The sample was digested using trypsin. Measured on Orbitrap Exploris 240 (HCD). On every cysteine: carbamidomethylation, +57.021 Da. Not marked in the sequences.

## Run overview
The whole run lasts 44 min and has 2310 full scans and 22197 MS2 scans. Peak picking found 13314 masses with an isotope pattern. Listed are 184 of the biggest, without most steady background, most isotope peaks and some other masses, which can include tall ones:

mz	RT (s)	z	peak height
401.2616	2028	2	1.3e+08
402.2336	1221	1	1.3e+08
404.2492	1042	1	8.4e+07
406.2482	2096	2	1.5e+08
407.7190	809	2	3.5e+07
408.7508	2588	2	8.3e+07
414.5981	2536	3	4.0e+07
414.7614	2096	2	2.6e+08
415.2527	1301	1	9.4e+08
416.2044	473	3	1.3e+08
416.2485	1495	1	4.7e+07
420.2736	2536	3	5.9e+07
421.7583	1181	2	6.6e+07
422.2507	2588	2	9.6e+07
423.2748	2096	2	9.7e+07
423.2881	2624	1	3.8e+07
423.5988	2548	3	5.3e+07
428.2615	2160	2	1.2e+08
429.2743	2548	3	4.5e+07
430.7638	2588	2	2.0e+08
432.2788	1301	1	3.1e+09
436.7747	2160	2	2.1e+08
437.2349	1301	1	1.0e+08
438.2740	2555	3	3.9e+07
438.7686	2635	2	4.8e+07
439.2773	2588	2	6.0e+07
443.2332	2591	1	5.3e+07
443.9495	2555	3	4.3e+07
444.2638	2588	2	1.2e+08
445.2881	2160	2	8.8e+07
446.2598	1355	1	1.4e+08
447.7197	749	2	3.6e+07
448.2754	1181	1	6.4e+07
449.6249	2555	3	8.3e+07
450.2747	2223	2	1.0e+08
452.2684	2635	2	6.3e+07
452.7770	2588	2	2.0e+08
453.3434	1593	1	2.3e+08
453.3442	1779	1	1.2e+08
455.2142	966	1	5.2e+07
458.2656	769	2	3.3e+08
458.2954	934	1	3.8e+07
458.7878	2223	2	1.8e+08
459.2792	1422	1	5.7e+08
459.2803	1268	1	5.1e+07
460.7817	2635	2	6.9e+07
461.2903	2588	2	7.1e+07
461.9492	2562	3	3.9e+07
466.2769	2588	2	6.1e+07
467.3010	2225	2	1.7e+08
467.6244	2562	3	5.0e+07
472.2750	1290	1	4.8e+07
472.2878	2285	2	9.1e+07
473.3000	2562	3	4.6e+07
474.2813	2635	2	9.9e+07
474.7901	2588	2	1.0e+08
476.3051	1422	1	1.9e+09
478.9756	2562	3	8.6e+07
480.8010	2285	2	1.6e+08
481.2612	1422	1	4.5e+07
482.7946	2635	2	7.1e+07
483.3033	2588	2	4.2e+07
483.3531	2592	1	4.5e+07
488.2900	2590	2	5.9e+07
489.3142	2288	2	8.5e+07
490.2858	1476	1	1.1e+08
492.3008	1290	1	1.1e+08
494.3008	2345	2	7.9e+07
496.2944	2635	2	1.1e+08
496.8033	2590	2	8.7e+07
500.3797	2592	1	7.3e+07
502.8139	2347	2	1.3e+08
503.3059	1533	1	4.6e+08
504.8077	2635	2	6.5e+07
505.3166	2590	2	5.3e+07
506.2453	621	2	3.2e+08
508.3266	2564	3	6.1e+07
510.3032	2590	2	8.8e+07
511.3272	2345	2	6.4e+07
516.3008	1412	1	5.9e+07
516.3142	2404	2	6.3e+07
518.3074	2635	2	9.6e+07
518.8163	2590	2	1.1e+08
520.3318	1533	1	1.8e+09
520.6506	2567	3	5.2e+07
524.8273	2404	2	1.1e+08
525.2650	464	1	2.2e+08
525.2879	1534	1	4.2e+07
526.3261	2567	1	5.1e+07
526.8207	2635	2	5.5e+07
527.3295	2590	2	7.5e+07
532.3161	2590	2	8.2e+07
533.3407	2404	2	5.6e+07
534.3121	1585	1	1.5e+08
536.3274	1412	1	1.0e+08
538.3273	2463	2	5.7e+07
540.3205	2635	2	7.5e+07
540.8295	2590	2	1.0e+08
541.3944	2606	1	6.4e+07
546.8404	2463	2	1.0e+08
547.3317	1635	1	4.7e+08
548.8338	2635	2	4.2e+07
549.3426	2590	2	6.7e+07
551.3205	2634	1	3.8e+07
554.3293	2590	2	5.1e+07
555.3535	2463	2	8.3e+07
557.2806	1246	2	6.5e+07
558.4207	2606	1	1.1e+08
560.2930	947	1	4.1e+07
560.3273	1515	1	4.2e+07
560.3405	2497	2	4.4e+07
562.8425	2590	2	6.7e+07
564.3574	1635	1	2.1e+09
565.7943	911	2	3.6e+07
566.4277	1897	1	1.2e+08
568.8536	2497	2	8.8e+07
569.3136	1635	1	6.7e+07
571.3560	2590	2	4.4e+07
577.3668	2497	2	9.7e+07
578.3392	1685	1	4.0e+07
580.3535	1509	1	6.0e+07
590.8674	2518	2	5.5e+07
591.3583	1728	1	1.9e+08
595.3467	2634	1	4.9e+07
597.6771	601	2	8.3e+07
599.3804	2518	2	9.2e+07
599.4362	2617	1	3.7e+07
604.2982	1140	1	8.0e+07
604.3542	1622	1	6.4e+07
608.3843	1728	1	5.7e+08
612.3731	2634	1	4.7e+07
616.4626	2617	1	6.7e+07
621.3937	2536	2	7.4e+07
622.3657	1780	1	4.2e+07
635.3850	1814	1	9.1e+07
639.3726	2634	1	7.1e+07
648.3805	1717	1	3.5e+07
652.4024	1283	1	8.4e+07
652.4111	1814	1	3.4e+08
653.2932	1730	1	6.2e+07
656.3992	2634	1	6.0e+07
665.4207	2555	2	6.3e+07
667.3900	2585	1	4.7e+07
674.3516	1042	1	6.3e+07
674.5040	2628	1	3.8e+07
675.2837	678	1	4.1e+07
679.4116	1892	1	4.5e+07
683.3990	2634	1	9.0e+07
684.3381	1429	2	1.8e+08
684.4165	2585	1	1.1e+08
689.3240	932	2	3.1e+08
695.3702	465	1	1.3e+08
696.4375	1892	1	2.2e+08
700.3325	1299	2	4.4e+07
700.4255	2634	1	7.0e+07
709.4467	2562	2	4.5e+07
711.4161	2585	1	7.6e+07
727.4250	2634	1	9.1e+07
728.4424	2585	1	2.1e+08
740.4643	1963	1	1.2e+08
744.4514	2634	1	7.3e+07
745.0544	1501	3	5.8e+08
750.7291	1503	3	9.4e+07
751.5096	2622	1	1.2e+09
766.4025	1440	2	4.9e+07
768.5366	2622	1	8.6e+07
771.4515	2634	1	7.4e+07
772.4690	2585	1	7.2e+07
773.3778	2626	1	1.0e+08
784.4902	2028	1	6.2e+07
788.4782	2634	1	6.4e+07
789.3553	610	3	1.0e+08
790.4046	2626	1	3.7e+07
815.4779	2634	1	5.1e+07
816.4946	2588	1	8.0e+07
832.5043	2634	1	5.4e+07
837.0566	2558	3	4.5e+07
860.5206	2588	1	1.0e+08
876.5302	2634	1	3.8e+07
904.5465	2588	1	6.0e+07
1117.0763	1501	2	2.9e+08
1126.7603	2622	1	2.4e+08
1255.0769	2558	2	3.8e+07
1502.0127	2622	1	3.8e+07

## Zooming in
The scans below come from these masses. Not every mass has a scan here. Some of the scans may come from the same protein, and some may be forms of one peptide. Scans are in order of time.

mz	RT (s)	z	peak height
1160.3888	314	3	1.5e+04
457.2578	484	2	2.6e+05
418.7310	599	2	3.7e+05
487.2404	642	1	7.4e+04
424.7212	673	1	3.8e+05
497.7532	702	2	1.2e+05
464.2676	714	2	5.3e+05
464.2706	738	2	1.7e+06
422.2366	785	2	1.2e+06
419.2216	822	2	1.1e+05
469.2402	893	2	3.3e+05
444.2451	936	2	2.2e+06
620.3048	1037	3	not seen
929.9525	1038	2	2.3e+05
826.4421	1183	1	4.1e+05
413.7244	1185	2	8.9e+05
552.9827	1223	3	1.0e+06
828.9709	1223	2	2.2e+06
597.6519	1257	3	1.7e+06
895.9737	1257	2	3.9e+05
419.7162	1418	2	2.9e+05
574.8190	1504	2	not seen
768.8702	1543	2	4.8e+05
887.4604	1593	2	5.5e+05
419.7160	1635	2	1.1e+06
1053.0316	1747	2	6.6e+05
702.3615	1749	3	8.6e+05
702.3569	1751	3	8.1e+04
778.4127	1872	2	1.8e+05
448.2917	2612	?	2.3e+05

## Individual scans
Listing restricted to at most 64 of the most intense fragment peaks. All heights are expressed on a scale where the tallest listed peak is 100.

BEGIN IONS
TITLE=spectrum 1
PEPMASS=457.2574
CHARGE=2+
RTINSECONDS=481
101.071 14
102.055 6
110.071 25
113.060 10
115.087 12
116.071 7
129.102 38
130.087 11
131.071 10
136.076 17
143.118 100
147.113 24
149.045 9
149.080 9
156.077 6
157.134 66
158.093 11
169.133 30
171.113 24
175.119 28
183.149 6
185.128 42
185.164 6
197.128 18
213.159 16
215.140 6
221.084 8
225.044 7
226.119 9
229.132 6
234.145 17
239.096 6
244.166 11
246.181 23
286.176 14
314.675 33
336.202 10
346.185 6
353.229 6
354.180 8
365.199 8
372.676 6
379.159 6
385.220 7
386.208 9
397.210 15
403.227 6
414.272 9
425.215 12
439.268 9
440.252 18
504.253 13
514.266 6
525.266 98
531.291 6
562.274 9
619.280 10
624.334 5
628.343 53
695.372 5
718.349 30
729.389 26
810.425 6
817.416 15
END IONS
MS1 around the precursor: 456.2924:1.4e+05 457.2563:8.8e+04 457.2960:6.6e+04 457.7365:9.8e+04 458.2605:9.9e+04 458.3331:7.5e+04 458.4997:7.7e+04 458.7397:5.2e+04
Peak annotations:
| m/z | ion |
|---|---|
| 101.071 | Imm-Q |
| 129.102 | y1-18 |
| 130.087 | y1-17 |
| 147.113 | y1 |
| 157.134 | a2 |
| 185.128 | b2 |
| 286.176 | b3 |
| 314.675 | y5^2+ |
| 354.180 | int PQQ |
| 365.199 | y6^2+ |
| 385.220 | y3-18 |
| 386.208 | y3-17 |
| 403.227 | y3 |
| 440.252 | int LTPQ |
| 514.266 | y4-17 |
| 531.291 | y4 |
| 628.343 | y5 |
| 729.389 | y6 |
Ranked matches:
1. ALTPQQQK	firm

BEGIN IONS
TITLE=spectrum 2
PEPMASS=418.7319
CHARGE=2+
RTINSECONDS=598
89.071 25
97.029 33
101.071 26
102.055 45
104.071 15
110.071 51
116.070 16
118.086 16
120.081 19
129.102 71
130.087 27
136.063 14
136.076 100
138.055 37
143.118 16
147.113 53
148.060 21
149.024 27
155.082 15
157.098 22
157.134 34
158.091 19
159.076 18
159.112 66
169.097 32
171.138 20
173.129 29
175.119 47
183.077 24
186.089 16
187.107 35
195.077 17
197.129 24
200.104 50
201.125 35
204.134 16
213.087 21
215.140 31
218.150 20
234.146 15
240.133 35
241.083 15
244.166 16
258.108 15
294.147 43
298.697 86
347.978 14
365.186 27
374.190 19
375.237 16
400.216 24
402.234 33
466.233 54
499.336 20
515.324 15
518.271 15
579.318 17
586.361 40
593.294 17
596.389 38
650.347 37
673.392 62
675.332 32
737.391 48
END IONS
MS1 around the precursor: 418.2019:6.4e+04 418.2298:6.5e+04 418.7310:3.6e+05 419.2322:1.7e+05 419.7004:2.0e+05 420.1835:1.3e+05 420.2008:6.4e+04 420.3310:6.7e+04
Peak annotations:
| m/z | ion |
|---|---|
| 129.102 | y1-18 |
| 130.087 | y1-17 |
| 147.113 | y1 |
| 159.112 | a2 |
| 169.097 | b2-18 |
| 187.107 | b2 |
| 240.133 | b3-18 |
| 294.147 | y2 |
| 365.186 | y3 |
| 402.234 | y4-64 |
| 466.233 | y4 |
| 579.318 | y5 |
| 650.347 | y6 |
| 673.392 | y7-64 |
| 737.391 | y7 |
Ranked matches:
1. VSAITAM(+15.99)K	firm

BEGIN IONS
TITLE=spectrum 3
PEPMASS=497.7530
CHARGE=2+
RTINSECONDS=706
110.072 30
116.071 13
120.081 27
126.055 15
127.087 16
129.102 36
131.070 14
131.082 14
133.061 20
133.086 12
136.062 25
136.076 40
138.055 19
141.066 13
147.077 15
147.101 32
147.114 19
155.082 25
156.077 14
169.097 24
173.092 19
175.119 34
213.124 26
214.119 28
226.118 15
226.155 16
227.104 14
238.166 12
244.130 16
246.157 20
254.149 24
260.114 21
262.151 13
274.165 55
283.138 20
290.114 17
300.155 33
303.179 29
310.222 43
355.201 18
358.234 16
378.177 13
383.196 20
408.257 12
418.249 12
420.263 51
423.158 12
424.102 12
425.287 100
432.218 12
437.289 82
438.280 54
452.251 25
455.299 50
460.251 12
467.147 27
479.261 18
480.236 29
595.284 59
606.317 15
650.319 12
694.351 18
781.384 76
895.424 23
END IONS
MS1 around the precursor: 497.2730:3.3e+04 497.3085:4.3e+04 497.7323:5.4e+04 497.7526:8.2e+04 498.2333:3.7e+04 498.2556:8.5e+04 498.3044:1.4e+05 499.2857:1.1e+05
Peak annotations:
| m/z | ion |
|---|---|
| 136.076 | Imm-Y |
| 175.119 | y1 |
| 214.119 | b2 |
| 283.138 | b3-18 |
| 303.179 | y2 |
| 383.196 | b4-17 |
| 432.218 | y3 |
| 595.284 | y4 |
| 694.351 | y5 |
| 781.384 | y6 |
| 895.424 | y7 |
Ranked matches:
1. VNSVYEQR	firm

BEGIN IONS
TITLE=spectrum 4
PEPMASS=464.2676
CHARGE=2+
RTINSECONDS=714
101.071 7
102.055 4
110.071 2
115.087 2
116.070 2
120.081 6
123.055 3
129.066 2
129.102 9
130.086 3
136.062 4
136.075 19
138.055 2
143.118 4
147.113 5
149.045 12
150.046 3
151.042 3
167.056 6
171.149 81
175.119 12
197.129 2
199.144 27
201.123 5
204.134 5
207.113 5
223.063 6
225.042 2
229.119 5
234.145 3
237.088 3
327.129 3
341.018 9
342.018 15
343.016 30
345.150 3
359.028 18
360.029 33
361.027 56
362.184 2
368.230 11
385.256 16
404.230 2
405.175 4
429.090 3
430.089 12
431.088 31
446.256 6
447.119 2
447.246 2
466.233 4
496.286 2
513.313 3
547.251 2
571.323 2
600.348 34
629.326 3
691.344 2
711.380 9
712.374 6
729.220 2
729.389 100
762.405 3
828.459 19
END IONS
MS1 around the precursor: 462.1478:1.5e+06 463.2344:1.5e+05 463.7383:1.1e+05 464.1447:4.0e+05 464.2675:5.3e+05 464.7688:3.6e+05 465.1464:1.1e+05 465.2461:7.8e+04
Peak annotations:
| m/z | ion |
|---|---|
| 101.071 | Imm-Q |
| 102.055 | Imm-E |
| 171.149 | a2 |
| 175.119 | y1 |
| 199.144 | b2 |
| 201.123 | int VE-28 |
| 229.119 | int VE |
| 368.230 | y3-17 |
| 385.256 | y3 |
| 496.286 | y4-17 |
| 513.313 | y4 |
| 600.348 | y5 |
| 711.380 | y6-18 |
| 729.389 | y6 |
| 828.459 | y7 |
Ranked matches:
1. VVESQPLR	firm

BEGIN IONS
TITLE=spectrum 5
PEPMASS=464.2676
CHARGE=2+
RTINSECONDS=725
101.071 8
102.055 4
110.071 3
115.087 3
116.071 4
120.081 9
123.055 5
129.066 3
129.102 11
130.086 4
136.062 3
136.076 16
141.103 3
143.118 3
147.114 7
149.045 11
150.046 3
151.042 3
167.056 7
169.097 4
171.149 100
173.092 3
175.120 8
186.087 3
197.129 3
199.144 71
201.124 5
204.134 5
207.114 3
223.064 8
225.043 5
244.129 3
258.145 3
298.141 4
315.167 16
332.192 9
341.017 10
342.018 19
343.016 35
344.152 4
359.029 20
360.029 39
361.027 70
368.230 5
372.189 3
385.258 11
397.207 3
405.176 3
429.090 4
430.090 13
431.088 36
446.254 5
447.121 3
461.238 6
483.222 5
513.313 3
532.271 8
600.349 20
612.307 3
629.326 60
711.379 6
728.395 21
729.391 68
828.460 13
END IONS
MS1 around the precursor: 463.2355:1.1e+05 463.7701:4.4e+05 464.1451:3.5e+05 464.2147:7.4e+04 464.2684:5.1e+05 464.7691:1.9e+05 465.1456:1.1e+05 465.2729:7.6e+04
Same precursor as scan 4 and at about the same time. The peaks in common include that scan's b2, y1, y3, y4, y5, y6 and y7.
Peak annotations:
| m/z | ion |
|---|---|
| 101.071 | Imm-Q |
| 102.055 | Imm-E |
| 171.149 | a2 |
| 175.120 | y1 |
| 199.144 | b2 |
| 368.230 | y3-17 |
| 385.258 | y3 |
| 397.207 | b4-18 |
| 513.313 | y4 |
| 600.349 | y5 |
| 711.379 | y6-18 |
| 729.391 | y6 |
| 828.460 | y7 |
Ranked matches:
1. VVESQPLR	firm
Likely interfering peptide: VVVPAEGQK [z=2] - y1 147.114, y3 332.192, y4 461.238, y5 532.271, y6 629.326, y7 728.395

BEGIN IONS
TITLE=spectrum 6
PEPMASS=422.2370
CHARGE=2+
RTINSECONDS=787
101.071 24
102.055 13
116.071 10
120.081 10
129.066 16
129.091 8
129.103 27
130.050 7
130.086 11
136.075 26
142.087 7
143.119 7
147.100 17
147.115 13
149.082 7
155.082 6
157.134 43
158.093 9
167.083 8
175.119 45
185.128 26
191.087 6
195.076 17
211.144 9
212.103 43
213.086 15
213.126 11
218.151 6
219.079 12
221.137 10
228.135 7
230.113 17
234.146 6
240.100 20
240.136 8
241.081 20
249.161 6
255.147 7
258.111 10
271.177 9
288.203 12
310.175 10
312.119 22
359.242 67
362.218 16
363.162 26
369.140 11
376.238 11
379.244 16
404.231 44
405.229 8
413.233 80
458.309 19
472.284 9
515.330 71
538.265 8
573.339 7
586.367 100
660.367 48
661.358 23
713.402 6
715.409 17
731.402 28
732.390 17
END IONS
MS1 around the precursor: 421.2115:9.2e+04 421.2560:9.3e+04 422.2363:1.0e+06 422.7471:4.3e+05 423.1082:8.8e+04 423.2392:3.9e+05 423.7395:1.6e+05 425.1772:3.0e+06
Peak annotations:
| m/z | ion |
|---|---|
| 101.071 | a1 |
| 102.055 | Imm-E |
| 129.066 | int AG |
| 157.134 | int AL-28 |
| 158.093 | y1-17 |
| 175.119 | y1 |
| 185.128 | int AL |
| 228.135 | int AGV |
| 230.113 | a2 |
| 240.100 | b2-18 |
| 241.081 | b2-17 |
| 258.111 | b2 |
| 271.177 | y2-17 |
| 288.203 | y2 |
| 312.119 | b3-17 |
| 359.242 | y3 |
| 369.140 | b4-17 |
| 413.233 | precursor-18^2+ |
| 458.309 | y4 |
| 515.330 | y5 |
| 538.265 | b6-18 |
| 586.367 | y6 |
| 715.409 | y7 |
Ranked matches:
1. QEAGVALR	firm

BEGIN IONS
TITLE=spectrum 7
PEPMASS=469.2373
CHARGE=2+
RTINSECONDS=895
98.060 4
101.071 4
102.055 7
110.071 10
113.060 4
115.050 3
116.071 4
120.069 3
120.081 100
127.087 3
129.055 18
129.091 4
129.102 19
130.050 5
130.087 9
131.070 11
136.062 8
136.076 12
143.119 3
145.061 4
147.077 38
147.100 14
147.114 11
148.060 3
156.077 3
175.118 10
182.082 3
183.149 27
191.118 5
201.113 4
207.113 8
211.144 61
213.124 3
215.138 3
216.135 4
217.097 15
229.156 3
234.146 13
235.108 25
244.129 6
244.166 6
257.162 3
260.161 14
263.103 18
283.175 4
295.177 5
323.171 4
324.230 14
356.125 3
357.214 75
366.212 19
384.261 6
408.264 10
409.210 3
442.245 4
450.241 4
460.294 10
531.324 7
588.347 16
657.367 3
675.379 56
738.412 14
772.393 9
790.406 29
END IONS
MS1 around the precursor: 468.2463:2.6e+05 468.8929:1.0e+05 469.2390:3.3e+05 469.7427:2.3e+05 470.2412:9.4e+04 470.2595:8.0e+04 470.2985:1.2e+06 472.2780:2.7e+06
Peak annotations:
| m/z | ion |
|---|---|
| 120.081 | Imm-F |
| 175.118 | y1 |
| 235.108 | a2 |
| 257.162 | y2-17 |
| 263.103 | b2 |
| 357.214 | int ASVV |
| 531.324 | y5 |
| 588.347 | y6 |
| 657.367 | y7-18 |
| 675.379 | y7 |
| 772.393 | y8-18 |
| 790.406 | y8 |
Ranked matches:
1. FDSGASVVR	good

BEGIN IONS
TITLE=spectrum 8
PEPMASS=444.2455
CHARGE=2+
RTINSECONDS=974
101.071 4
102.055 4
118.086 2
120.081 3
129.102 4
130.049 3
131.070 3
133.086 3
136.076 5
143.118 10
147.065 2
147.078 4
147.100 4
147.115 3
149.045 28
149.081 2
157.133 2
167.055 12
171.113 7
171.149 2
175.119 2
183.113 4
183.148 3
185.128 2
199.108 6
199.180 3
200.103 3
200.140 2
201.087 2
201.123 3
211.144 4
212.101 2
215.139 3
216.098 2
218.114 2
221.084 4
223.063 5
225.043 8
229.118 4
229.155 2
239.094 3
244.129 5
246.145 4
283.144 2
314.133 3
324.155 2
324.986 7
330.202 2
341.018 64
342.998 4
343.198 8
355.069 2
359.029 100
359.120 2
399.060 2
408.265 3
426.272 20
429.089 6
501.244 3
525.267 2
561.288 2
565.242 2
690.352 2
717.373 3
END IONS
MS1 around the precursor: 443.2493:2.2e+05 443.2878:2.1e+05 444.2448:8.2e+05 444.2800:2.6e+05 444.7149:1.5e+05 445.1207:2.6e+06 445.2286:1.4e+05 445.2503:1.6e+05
Peak annotations:
| m/z | ion |
|---|---|
| 101.071 | a1 |
| 102.055 | Imm-E |
| 129.102 | y1-18 |
| 147.115 | y1 |
| 200.140 | a2 |
| 561.288 | y5 |
Ranked matches:
1. QVVDELGK	good

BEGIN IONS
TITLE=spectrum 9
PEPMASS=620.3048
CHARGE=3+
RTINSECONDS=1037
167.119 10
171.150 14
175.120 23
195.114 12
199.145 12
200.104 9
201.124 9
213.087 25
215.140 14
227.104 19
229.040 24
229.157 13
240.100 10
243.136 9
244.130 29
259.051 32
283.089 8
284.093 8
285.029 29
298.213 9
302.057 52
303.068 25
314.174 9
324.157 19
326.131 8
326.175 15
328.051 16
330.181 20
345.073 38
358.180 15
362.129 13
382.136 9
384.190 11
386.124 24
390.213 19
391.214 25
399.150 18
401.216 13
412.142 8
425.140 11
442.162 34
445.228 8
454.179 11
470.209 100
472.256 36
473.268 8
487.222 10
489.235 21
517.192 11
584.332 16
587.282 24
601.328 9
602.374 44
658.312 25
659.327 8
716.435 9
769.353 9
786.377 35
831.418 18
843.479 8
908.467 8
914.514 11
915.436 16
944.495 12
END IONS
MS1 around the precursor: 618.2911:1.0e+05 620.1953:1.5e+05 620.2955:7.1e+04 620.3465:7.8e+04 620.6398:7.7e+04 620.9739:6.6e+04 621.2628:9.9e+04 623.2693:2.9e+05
Peak annotations:
| m/z | ion |
|---|---|
| 171.150 | a2 |
| 175.120 | y1 |
| 199.145 | b2 |
| 298.213 | b3 |
| 384.190 | y3-17 |
| 401.216 | y3 |
| 472.256 | y4 |
| 587.282 | y5 |
| 658.312 | y6 |
| 769.353 | y7-17 |
| 786.377 | y7 |
| 831.418 | b8 |
| 915.436 | y8 |
| 944.495 | b9 |
Ranked matches:
1. VVVM(+15.99)SQGNIEQADAPER	firm

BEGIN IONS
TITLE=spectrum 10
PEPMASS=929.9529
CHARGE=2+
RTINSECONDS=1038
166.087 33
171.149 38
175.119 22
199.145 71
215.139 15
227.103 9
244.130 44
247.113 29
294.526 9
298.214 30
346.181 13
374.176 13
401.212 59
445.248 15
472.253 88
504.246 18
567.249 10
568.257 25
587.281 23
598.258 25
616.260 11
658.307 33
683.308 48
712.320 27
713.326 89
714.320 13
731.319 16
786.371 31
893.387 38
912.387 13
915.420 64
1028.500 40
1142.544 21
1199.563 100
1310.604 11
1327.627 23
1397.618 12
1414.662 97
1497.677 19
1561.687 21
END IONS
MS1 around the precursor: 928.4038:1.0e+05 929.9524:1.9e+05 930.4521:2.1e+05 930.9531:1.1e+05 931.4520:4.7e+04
The same neutral mass as scan 9, in a different charge state and at about the same time. The peaks in common include that scan's b3, y1, y3, y4, y5, y6, y7 and y8.
Peak annotations:
| m/z | ion |
|---|---|
| 171.149 | a2 |
| 175.119 | y1 |
| 199.145 | b2 |
| 227.103 | int PE |
| 247.113 | int VM(+15.99) |
| 298.214 | b3 |
| 346.181 | int VVM(+15.99) |
| 401.212 | y3 |
| 445.248 | b4 |
| 472.253 | y4 |
| 587.281 | y5 |
| 658.307 | y6 |
| 786.371 | y7 |
| 915.420 | y8 |
| 1028.500 | y9 |
| 1142.544 | y10 |
| 1199.563 | y11 |
| 1310.604 | y12-17 |
| 1327.627 | y12 |
| 1397.618 | y13-17 |
| 1414.662 | y13 |
| 1561.687 | y14 |
Ranked matches:
1. VVVM(+15.99)SQGNIEQADAPER	firm

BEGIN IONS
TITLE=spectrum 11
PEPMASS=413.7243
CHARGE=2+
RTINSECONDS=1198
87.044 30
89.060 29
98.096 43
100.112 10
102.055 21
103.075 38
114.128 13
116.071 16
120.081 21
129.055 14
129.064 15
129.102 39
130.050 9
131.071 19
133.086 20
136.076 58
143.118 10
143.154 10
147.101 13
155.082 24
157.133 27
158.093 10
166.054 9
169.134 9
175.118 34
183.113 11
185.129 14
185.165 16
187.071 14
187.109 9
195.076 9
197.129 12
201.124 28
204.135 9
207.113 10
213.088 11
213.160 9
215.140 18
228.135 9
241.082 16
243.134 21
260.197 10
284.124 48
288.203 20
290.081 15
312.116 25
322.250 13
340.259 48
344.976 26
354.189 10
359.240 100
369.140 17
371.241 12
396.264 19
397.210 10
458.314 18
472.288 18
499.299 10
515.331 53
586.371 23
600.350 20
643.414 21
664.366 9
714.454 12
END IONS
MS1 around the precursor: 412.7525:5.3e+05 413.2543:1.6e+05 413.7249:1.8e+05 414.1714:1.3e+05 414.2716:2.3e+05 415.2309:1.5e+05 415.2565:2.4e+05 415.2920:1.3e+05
Compared with scan 6, the neutral mass is about 17.03 Da lighter. Shared peaks include that scan's y1, y2, y3, y4, y5 and y6. Shifted by that mass: scan 6's b2 to 241.082.
Peak annotations:
| m/z | ion |
|---|---|
| 102.055 | Imm-E |
| 158.093 | y1-17 |
| 175.118 | y1 |
| 213.088 | a2 |
| 228.135 | int AGV |
| 241.082 | b2 |
| 284.124 | a3 |
| 288.203 | y2 |
| 312.116 | b3 |
| 359.240 | y3 |
| 369.140 | b4 |
| 458.314 | y4 |
| 515.331 | y5 |
| 586.371 | y6 |
Ranked matches:
1. (-17.03)-QEAGVALR	firm

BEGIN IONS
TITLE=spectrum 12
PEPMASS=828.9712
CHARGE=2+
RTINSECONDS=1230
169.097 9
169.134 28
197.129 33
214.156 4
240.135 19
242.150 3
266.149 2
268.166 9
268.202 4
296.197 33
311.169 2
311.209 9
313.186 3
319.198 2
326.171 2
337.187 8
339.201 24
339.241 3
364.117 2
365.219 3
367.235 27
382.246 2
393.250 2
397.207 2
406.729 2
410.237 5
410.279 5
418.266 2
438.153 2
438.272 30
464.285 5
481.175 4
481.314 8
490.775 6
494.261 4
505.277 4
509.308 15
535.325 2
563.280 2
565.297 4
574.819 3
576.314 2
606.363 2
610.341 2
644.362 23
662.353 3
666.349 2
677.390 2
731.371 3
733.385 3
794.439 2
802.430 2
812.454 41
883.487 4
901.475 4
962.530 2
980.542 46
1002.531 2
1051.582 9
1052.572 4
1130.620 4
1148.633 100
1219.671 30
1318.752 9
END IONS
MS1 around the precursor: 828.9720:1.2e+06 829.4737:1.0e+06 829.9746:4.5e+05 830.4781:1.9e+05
Peak annotations:
| m/z | ion |
|---|---|
| 169.097 | int AP |
| 169.134 | int PV-28 |
| 197.129 | int PV |
| 240.135 | b3 |
| 266.149 | int PAP |
| 268.166 | int APV |
| 296.197 | int PVV |
| 311.209 | a4 |
| 319.198 | y3 |
| 326.171 | int PEV |
| 337.187 | int APAP |
| 339.201 | b4 |
| 367.235 | int APVV |
| 397.207 | int APEV |
| 410.279 | a5 |
| 418.266 | y4 |
| 438.272 | b5 |
| 464.285 | int PVVAP |
| 481.314 | a6 |
| 490.775 | y10^2+ |
| 494.261 | int PAPEV |
| 505.277 | int PAPAPA |
| 509.308 | b6 |
| 535.325 | int PVVAPA |
| 563.280 | int PAPAPE |
| 565.297 | int PAPEVA |
| 574.819 | y12^2+ |
| 606.363 | b7 |
| 610.341 | y13^2+ |
| 644.362 | y6 |
| 794.439 | y8-18 |
| 812.454 | y8 |
| 883.487 | y9 |
| 962.530 | y10-18 |
| 980.542 | y10 |
| 1051.582 | y11 |
| 1130.620 | y12-18 |
| 1148.633 | y12 |
| 1219.671 | y13 |
| 1318.752 | y14 |
Ranked matches:
1. AAPVVAPAPAPAPEVATK	firm

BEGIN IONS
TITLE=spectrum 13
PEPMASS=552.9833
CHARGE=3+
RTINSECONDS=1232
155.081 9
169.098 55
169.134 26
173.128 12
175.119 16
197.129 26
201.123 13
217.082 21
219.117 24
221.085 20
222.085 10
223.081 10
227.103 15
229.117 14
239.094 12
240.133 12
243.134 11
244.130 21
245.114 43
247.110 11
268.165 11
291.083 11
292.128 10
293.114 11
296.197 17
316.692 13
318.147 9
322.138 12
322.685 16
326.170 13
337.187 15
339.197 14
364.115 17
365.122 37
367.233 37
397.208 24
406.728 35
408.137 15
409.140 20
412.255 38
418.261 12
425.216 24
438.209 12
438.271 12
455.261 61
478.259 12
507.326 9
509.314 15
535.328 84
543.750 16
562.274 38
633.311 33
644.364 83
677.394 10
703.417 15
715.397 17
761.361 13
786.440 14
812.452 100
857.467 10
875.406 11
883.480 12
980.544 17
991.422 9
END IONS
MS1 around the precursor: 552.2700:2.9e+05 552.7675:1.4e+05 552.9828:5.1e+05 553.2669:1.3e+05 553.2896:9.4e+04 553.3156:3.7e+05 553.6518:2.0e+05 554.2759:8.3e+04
The same neutral mass as scan 12, in a different charge state and at about the same time. The peaks in common include scan 12's b4, b5, b6, y4, y6, y8, y9 and y10.
Peak annotations:
| m/z | ion |
|---|---|
| 201.123 | y4-17^2+ |
| 240.133 | b3 |
| 268.165 | int APV |
| 296.197 | int PVV |
| 322.685 | y6^2+ |
| 326.170 | int PEV |
| 337.187 | int APAP |
| 339.197 | b4 |
| 367.233 | int APVV |
| 397.208 | int APEV |
| 406.728 | y8^2+ |
| 418.261 | y4 |
| 438.271 | b5 |
| 509.314 | b6 |
| 644.364 | y6 |
| 677.394 | b8 |
| 715.397 | y7 |
| 812.452 | y8 |
| 883.480 | y9 |
| 980.544 | y10 |
Ranked matches:
1. AAPVVAPAPAPAPEVATK	firm

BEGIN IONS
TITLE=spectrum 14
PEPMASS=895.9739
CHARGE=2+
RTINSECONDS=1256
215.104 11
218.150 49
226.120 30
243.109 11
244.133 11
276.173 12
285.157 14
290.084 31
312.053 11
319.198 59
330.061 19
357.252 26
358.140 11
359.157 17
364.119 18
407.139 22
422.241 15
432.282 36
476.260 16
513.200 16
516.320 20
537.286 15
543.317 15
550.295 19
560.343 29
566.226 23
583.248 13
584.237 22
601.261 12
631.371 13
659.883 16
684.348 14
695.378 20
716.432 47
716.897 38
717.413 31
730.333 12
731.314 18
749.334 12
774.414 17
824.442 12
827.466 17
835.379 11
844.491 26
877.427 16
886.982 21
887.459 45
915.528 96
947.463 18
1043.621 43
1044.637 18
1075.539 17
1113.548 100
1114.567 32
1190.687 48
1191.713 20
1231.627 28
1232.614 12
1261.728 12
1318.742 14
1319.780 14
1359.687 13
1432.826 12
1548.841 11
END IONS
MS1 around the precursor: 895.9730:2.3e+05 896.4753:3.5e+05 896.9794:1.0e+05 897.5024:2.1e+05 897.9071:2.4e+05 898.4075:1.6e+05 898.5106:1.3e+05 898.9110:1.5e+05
Peak annotations:
| m/z | ion |
|---|---|
| 215.104 | int VD |
| 218.150 | y2 |
| 226.120 | b3-18 |
| 243.109 | int NGA |
| 244.133 | b3 |
| 276.173 | int FK |
| 285.157 | int QGV |
| 319.198 | y3 |
| 358.140 | int DNGA |
| 359.157 | b4 |
| 432.282 | y4 |
| 513.200 | b6-17 |
| 543.317 | y5-17 |
| 560.343 | y5 |
| 583.248 | b7-18 |
| 584.237 | b7-17 |
| 601.261 | b7 |
| 631.371 | y12^2+ |
| 659.883 | y13^2+ |
| 716.432 | y7 |
| 716.897 | y14^2+ |
| 774.414 | y15^2+ |
| 827.466 | y8-17 |
| 844.491 | y8 |
| 886.982 | precursor-18^2+ |
| 887.459 | precursor-17^2+ |
| 915.528 | y9 |
| 947.463 | b10 |
| 1043.621 | y10 |
| 1190.687 | y11 |
| 1261.728 | y12 |
| 1318.742 | y13 |
| 1359.687 | b14 |
Ranked matches:
1. GSVDNGAFKAQGVQLTAK	firm

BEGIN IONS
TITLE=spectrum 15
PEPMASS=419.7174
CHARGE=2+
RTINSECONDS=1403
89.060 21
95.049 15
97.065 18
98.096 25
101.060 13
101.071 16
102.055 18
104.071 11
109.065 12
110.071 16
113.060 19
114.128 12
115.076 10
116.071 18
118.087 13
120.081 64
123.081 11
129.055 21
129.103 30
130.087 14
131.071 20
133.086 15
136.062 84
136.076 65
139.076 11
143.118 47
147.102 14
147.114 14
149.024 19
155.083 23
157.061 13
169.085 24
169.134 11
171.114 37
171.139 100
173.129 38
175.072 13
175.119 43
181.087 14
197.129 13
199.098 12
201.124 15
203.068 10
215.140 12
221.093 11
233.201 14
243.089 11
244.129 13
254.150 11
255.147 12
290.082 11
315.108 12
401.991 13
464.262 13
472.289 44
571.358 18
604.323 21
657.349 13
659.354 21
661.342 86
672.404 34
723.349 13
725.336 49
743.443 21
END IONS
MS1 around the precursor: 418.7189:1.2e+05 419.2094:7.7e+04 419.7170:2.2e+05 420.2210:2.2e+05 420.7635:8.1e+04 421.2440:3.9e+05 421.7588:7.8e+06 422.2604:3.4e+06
Peak annotations:
| m/z | ion |
|---|---|
| 129.103 | y1-18 |
| 130.087 | y1-17 |
| 143.118 | a2 |
| 147.114 | y1 |
| 171.114 | b2 |
| 604.323 | y5-64 |
| 661.342 | y6-64 |
| 725.336 | y6 |
Ranked matches:
1. LGSM(+15.99)MRK	speculative
2. LGSMM(+15.99)RK	speculative
These differ only in where the modification sits.

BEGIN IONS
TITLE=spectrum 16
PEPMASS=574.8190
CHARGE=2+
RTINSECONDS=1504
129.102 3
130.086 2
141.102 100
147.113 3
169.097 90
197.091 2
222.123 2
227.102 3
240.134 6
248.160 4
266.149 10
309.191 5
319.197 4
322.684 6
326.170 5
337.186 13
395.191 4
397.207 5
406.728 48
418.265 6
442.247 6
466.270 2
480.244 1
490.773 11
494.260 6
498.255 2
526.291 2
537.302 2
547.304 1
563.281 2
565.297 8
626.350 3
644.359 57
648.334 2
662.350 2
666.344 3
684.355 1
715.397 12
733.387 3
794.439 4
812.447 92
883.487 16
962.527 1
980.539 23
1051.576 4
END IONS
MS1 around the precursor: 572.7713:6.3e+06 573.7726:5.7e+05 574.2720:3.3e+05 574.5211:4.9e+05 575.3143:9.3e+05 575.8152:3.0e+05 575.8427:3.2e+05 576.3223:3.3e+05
Compared with scan 12, this peptide measures about 508.30 Da lighter. Recurring here: scan 12's y3, y4, y6, y8, y9, y10, y10^2+ and y11.
Peak annotations:
| m/z | ion |
|---|---|
| 129.102 | y1-18 |
| 130.086 | y1-17 |
| 141.102 | a2 |
| 147.113 | y1 |
| 169.097 | b2 |
| 227.102 | int PE |
| 240.134 | int APA |
| 248.160 | y2 |
| 266.149 | b3 |
| 309.191 | a4 |
| 319.197 | y3 |
| 322.684 | y6^2+ |
| 326.170 | int PEV |
| 337.186 | b4 |
| 395.191 | int PAPE |
| 397.207 | int APEV |
| 406.728 | y8^2+ |
| 418.265 | y4 |
| 442.247 | y9^2+ |
| 490.773 | y10^2+ |
| 494.260 | int PAPEV |
| 498.255 | int PEVAT |
| 526.291 | y11^2+ |
| 547.304 | y5 |
| 563.281 | int PAPAPE |
| 565.297 | int PAPEVA |
| 626.350 | y6-18 |
| 644.359 | y6 |
| 715.397 | y7 |
| 794.439 | y8-18 |
| 812.447 | y8 |
| 883.487 | y9 |
| 962.527 | y10-18 |
| 980.539 | y10 |
| 1051.576 | y11 |
Ranked matches:
1. PAPAPAPEVATK	firm

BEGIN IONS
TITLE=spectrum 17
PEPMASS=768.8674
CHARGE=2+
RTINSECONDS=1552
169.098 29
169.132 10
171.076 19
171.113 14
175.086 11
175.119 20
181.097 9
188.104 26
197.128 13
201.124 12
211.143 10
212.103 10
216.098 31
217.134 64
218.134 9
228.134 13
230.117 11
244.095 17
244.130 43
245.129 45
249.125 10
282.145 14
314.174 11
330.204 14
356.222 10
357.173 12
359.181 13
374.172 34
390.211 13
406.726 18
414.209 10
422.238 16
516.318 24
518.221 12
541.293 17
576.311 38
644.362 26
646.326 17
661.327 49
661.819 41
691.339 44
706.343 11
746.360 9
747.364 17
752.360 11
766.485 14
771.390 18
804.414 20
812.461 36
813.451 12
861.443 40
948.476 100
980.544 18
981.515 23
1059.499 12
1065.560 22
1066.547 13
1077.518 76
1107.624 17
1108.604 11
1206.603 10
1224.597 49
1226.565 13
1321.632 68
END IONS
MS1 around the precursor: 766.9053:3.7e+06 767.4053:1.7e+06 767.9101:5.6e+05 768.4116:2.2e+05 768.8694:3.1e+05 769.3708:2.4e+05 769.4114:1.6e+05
Peak annotations:
| m/z | ion |
|---|---|
| 175.119 | y1 |
| 188.104 | a2 |
| 216.098 | b2 |
| 244.130 | int SVG |
| 374.172 | int PFE |
| 390.211 | y4 |
| 518.221 | int PFESG |
| 576.311 | y6 |
| 661.327 | y13^2+ |
| 691.339 | y7 |
| 861.443 | y9 |
| 948.476 | y10 |
| 1059.499 | y11-18 |
| 1077.518 | y11 |
| 1224.597 | y12 |
| 1321.632 | y13 |
Ranked matches:
1. NTPFESGIDSVGSAR	firm

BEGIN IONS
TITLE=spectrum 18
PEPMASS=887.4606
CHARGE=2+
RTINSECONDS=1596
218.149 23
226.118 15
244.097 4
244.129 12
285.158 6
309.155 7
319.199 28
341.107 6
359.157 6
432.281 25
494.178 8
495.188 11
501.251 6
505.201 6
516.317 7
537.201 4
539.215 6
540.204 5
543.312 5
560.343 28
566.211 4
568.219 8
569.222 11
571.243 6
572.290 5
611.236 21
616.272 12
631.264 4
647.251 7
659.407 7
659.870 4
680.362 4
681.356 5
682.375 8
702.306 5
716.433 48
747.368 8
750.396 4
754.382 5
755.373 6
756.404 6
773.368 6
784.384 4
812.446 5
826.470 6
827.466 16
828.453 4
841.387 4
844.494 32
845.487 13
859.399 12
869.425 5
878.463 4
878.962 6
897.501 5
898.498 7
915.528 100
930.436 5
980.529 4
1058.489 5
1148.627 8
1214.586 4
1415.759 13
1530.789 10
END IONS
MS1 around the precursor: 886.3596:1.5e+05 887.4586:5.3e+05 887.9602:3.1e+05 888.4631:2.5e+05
Relative to scan 14, this peptide measures about 17.03 Da lighter. The peaks in common include scan 14's y2, y3, y4, y5, y7, y8, y9 and y13^2+. Shifted by that mass: scan 14's b10 to 930.436.
Peak annotations:
| m/z | ion |
|---|---|
| 218.149 | y2 |
| 226.118 | b3-18 |
| 244.129 | b3 |
| 285.158 | int QGV |
| 319.199 | y3 |
| 359.157 | b4 |
| 432.281 | y4 |
| 495.188 | b6-18 |
| 543.312 | y5-17 |
| 560.343 | y5 |
| 566.211 | b7-18 |
| 659.407 | y6 |
| 659.870 | y13^2+ |
| 716.433 | y7 |
| 826.470 | y8-18 |
| 827.466 | y8-17 |
| 841.387 | b9-18 |
| 844.494 | y8 |
| 859.399 | b9 |
| 878.463 | precursor-18^2+ |
| 878.962 | precursor-17^2+ |
| 897.501 | y9-18 |
| 898.498 | y9-17 |
| 915.528 | y9 |
| 930.436 | b10 |
| 1058.489 | b11 |
| 1214.586 | b13 |
| 1415.759 | y14 |
| 1530.789 | y15 |
Ranked matches:
1. GSVDN(-17.03)GAFKAQGVQLTAK	good

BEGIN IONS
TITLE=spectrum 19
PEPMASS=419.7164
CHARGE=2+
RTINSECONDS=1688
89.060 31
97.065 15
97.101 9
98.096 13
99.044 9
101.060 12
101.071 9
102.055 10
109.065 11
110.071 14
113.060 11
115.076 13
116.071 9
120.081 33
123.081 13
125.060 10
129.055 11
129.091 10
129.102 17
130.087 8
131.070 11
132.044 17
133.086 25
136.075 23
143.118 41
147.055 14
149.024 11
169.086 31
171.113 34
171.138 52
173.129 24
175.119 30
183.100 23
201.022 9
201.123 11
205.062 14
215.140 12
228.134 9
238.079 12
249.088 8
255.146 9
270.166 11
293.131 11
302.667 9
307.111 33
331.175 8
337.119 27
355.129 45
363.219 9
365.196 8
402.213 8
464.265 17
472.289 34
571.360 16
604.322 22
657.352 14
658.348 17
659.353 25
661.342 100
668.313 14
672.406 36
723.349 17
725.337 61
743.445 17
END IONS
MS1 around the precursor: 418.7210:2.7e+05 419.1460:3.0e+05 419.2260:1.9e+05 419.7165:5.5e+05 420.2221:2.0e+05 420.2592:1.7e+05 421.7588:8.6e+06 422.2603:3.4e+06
Peak annotations: none made
Ranked matches: no confident match

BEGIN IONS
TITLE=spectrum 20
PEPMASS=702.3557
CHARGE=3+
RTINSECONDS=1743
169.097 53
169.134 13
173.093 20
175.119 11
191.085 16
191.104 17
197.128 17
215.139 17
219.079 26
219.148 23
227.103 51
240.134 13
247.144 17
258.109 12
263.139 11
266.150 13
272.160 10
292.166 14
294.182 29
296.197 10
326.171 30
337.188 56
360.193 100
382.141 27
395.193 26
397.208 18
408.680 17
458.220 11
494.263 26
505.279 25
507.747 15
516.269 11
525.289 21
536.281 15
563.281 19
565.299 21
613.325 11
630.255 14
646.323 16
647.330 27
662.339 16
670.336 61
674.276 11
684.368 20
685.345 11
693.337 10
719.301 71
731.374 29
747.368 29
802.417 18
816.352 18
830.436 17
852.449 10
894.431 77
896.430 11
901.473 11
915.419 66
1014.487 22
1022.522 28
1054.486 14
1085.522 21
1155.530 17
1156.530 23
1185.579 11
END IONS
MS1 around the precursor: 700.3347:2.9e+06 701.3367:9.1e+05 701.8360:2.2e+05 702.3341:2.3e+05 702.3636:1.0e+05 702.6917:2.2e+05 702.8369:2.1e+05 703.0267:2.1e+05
Peak annotations:
| m/z | ion |
|---|---|
| 173.093 | y2-18 |
| 191.104 | y2 |
| 272.160 | y3-18 |
| 516.269 | y5 |
| 630.255 | b6-18 |
| 684.368 | y7 |
| 719.301 | b7 |
| 816.352 | b8 |
| 852.449 | y9 |
| 915.419 | b9 |
| 1014.487 | b10 |
| 1085.522 | b11 |
Ranked matches:
1. FGQEDAAPVVAPAPAPAPEVAT	good

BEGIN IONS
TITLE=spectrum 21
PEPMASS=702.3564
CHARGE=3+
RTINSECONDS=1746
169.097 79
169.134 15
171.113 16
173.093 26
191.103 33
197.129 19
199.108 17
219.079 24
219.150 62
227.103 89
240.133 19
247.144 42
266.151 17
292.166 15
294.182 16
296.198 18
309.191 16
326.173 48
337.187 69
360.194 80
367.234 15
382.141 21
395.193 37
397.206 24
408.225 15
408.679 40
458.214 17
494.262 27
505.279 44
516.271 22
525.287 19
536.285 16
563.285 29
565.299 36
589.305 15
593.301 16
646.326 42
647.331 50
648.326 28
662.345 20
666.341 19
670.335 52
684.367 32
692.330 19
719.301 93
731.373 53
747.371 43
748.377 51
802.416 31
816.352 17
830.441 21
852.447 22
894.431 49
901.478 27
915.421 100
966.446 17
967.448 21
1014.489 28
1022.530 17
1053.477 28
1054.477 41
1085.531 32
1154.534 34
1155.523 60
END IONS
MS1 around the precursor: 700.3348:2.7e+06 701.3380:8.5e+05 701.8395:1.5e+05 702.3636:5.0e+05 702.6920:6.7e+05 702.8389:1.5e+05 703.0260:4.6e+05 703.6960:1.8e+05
Same precursor as scan 20 and at about the same time. The peaks in common include that scan's b8, b9, b10, b11, y2, y5, y7 and y9.
Peak annotations:
| m/z | ion |
|---|---|
| 173.093 | y2-18 |
| 191.103 | y2 |
| 516.271 | y5 |
| 666.341 | y7-18 |
| 684.367 | y7 |
| 719.301 | b7 |
| 816.352 | b8 |
| 852.447 | y9 |
| 915.421 | b9 |
| 1014.489 | b10 |
| 1085.531 | b11 |
Ranked matches:
1. FGQEDAAPVVAPAPAPAPEVAT	good

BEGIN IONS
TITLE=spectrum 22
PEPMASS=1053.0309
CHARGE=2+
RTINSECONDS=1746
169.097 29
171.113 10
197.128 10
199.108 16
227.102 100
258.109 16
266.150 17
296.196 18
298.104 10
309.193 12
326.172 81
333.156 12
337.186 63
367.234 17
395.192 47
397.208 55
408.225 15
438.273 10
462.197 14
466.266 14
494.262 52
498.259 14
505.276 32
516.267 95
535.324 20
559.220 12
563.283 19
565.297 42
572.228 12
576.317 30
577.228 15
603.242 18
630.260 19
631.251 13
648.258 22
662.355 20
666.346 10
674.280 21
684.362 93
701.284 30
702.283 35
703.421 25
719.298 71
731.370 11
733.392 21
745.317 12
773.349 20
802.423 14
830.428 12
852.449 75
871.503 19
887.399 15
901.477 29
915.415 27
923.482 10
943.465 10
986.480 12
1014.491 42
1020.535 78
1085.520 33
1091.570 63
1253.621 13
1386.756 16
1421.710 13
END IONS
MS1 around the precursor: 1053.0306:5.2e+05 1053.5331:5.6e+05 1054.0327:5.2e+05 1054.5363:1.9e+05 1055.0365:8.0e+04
The same neutral mass as scan 21, at another charge and at about the same time. Shared peaks include that scan's b7, b9, b10, b11, y5, y7 and y9.
Peak annotations:
| m/z | ion |
|---|---|
| 169.097 | int AP |
| 171.113 | int VA |
| 197.128 | int PV |
| 199.108 | int PE-28 |
| 227.102 | int PE |
| 258.109 | int QE |
| 266.150 | int PAP |
| 296.196 | int PVV |
| 326.172 | int PEV |
| 333.156 | b3 |
| 337.186 | int APAP |
| 367.234 | int APVV |
| 395.192 | int PAPE |
| 397.208 | int APEV |
| 462.197 | b4 |
| 494.262 | int PAPEV |
| 498.259 | y5-18 |
| 505.276 | int PAPAPA |
| 516.267 | y5 |
| 535.324 | int PVVAPA |
| 559.220 | b5-18 |
| 563.283 | int PAPAPE |
| 565.297 | int PAPEVA |
| 577.228 | b5 |
| 630.260 | b6-18 |
| 648.258 | b6 |
| 666.346 | y7-18 |
| 684.362 | y7 |
| 701.284 | b7-18 |
| 702.283 | b7-17 |
| 719.298 | b7 |
| 852.449 | y9 |
| 915.415 | b9 |
| 923.482 | y10 |
| 1014.491 | b10 |
| 1020.535 | y11 |
| 1085.520 | b11 |
| 1091.570 | y12 |
| 1253.621 | b13 |
| 1386.756 | y15 |
| 1421.710 | b15 |
Ranked matches:
1. FGQEDAAPVVAPAPAPAPEVAT	firm

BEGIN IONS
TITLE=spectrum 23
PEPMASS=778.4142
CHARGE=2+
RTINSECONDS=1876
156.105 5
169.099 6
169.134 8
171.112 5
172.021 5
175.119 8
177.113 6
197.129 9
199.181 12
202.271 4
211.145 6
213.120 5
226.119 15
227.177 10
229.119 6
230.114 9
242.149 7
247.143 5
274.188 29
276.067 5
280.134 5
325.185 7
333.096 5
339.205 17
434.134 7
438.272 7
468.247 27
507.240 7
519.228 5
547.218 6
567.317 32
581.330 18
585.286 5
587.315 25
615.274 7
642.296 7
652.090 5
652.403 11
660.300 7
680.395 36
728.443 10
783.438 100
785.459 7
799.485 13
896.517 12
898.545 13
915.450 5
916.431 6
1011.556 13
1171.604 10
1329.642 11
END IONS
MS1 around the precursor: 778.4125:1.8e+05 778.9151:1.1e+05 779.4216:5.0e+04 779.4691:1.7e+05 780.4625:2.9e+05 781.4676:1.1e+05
Peak annotations:
| m/z | ion |
|---|---|
| 175.119 | y1 |
| 199.181 | a2 |
| 227.177 | b2 |
| 274.188 | y2 |
| 434.134 | int GTCD |
| 587.315 | y5 |
| 642.296 | b6-18 |
| 660.300 | b6 |
| 783.438 | y7 |
| 896.517 | y8 |
| 1011.556 | y9 |
| 1329.642 | y12 |
Ranked matches:
1. LLGTCDIPVPTDVR	firm

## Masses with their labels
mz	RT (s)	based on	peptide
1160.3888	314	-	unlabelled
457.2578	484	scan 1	ALTPQQQK
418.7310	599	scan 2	VSAITAM(+15.99)K
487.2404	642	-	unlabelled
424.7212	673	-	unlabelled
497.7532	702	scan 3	VNSVYEQR
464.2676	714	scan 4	VVESQPLR
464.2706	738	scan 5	VVESQPLR
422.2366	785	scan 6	QEAGVALR
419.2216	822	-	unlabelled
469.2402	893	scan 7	FDSGASVVR
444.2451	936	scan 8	QVVDELGK
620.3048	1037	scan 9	VVVM(+15.99)SQGNIEQADAPER
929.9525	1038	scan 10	VVVM(+15.99)SQGNIEQADAPER
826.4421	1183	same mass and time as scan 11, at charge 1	(-17.03)-QEAGVALR
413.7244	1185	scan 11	(-17.03)-QEAGVALR
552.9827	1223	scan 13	AAPVVAPAPAPAPEVATK
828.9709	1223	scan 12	AAPVVAPAPAPAPEVATK
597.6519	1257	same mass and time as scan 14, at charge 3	GSVDNGAFKAQGVQLTAK
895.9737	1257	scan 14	GSVDNGAFKAQGVQLTAK
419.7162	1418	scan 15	LGSM(+15.99)MRK (only a guess)
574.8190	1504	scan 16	PAPAPAPEVATK
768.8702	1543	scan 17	NTPFESGIDSVGSAR
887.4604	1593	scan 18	GSVDN(-17.03)GAFKAQGVQLTAK
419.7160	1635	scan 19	unlabelled
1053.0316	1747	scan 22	FGQEDAAPVVAPAPAPAPEVAT
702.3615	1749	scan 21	FGQEDAAPVVAPAPAPAPEVAT
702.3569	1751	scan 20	FGQEDAAPVVAPAPAPAPEVAT
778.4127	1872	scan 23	LLGTCDIPVPTDVR
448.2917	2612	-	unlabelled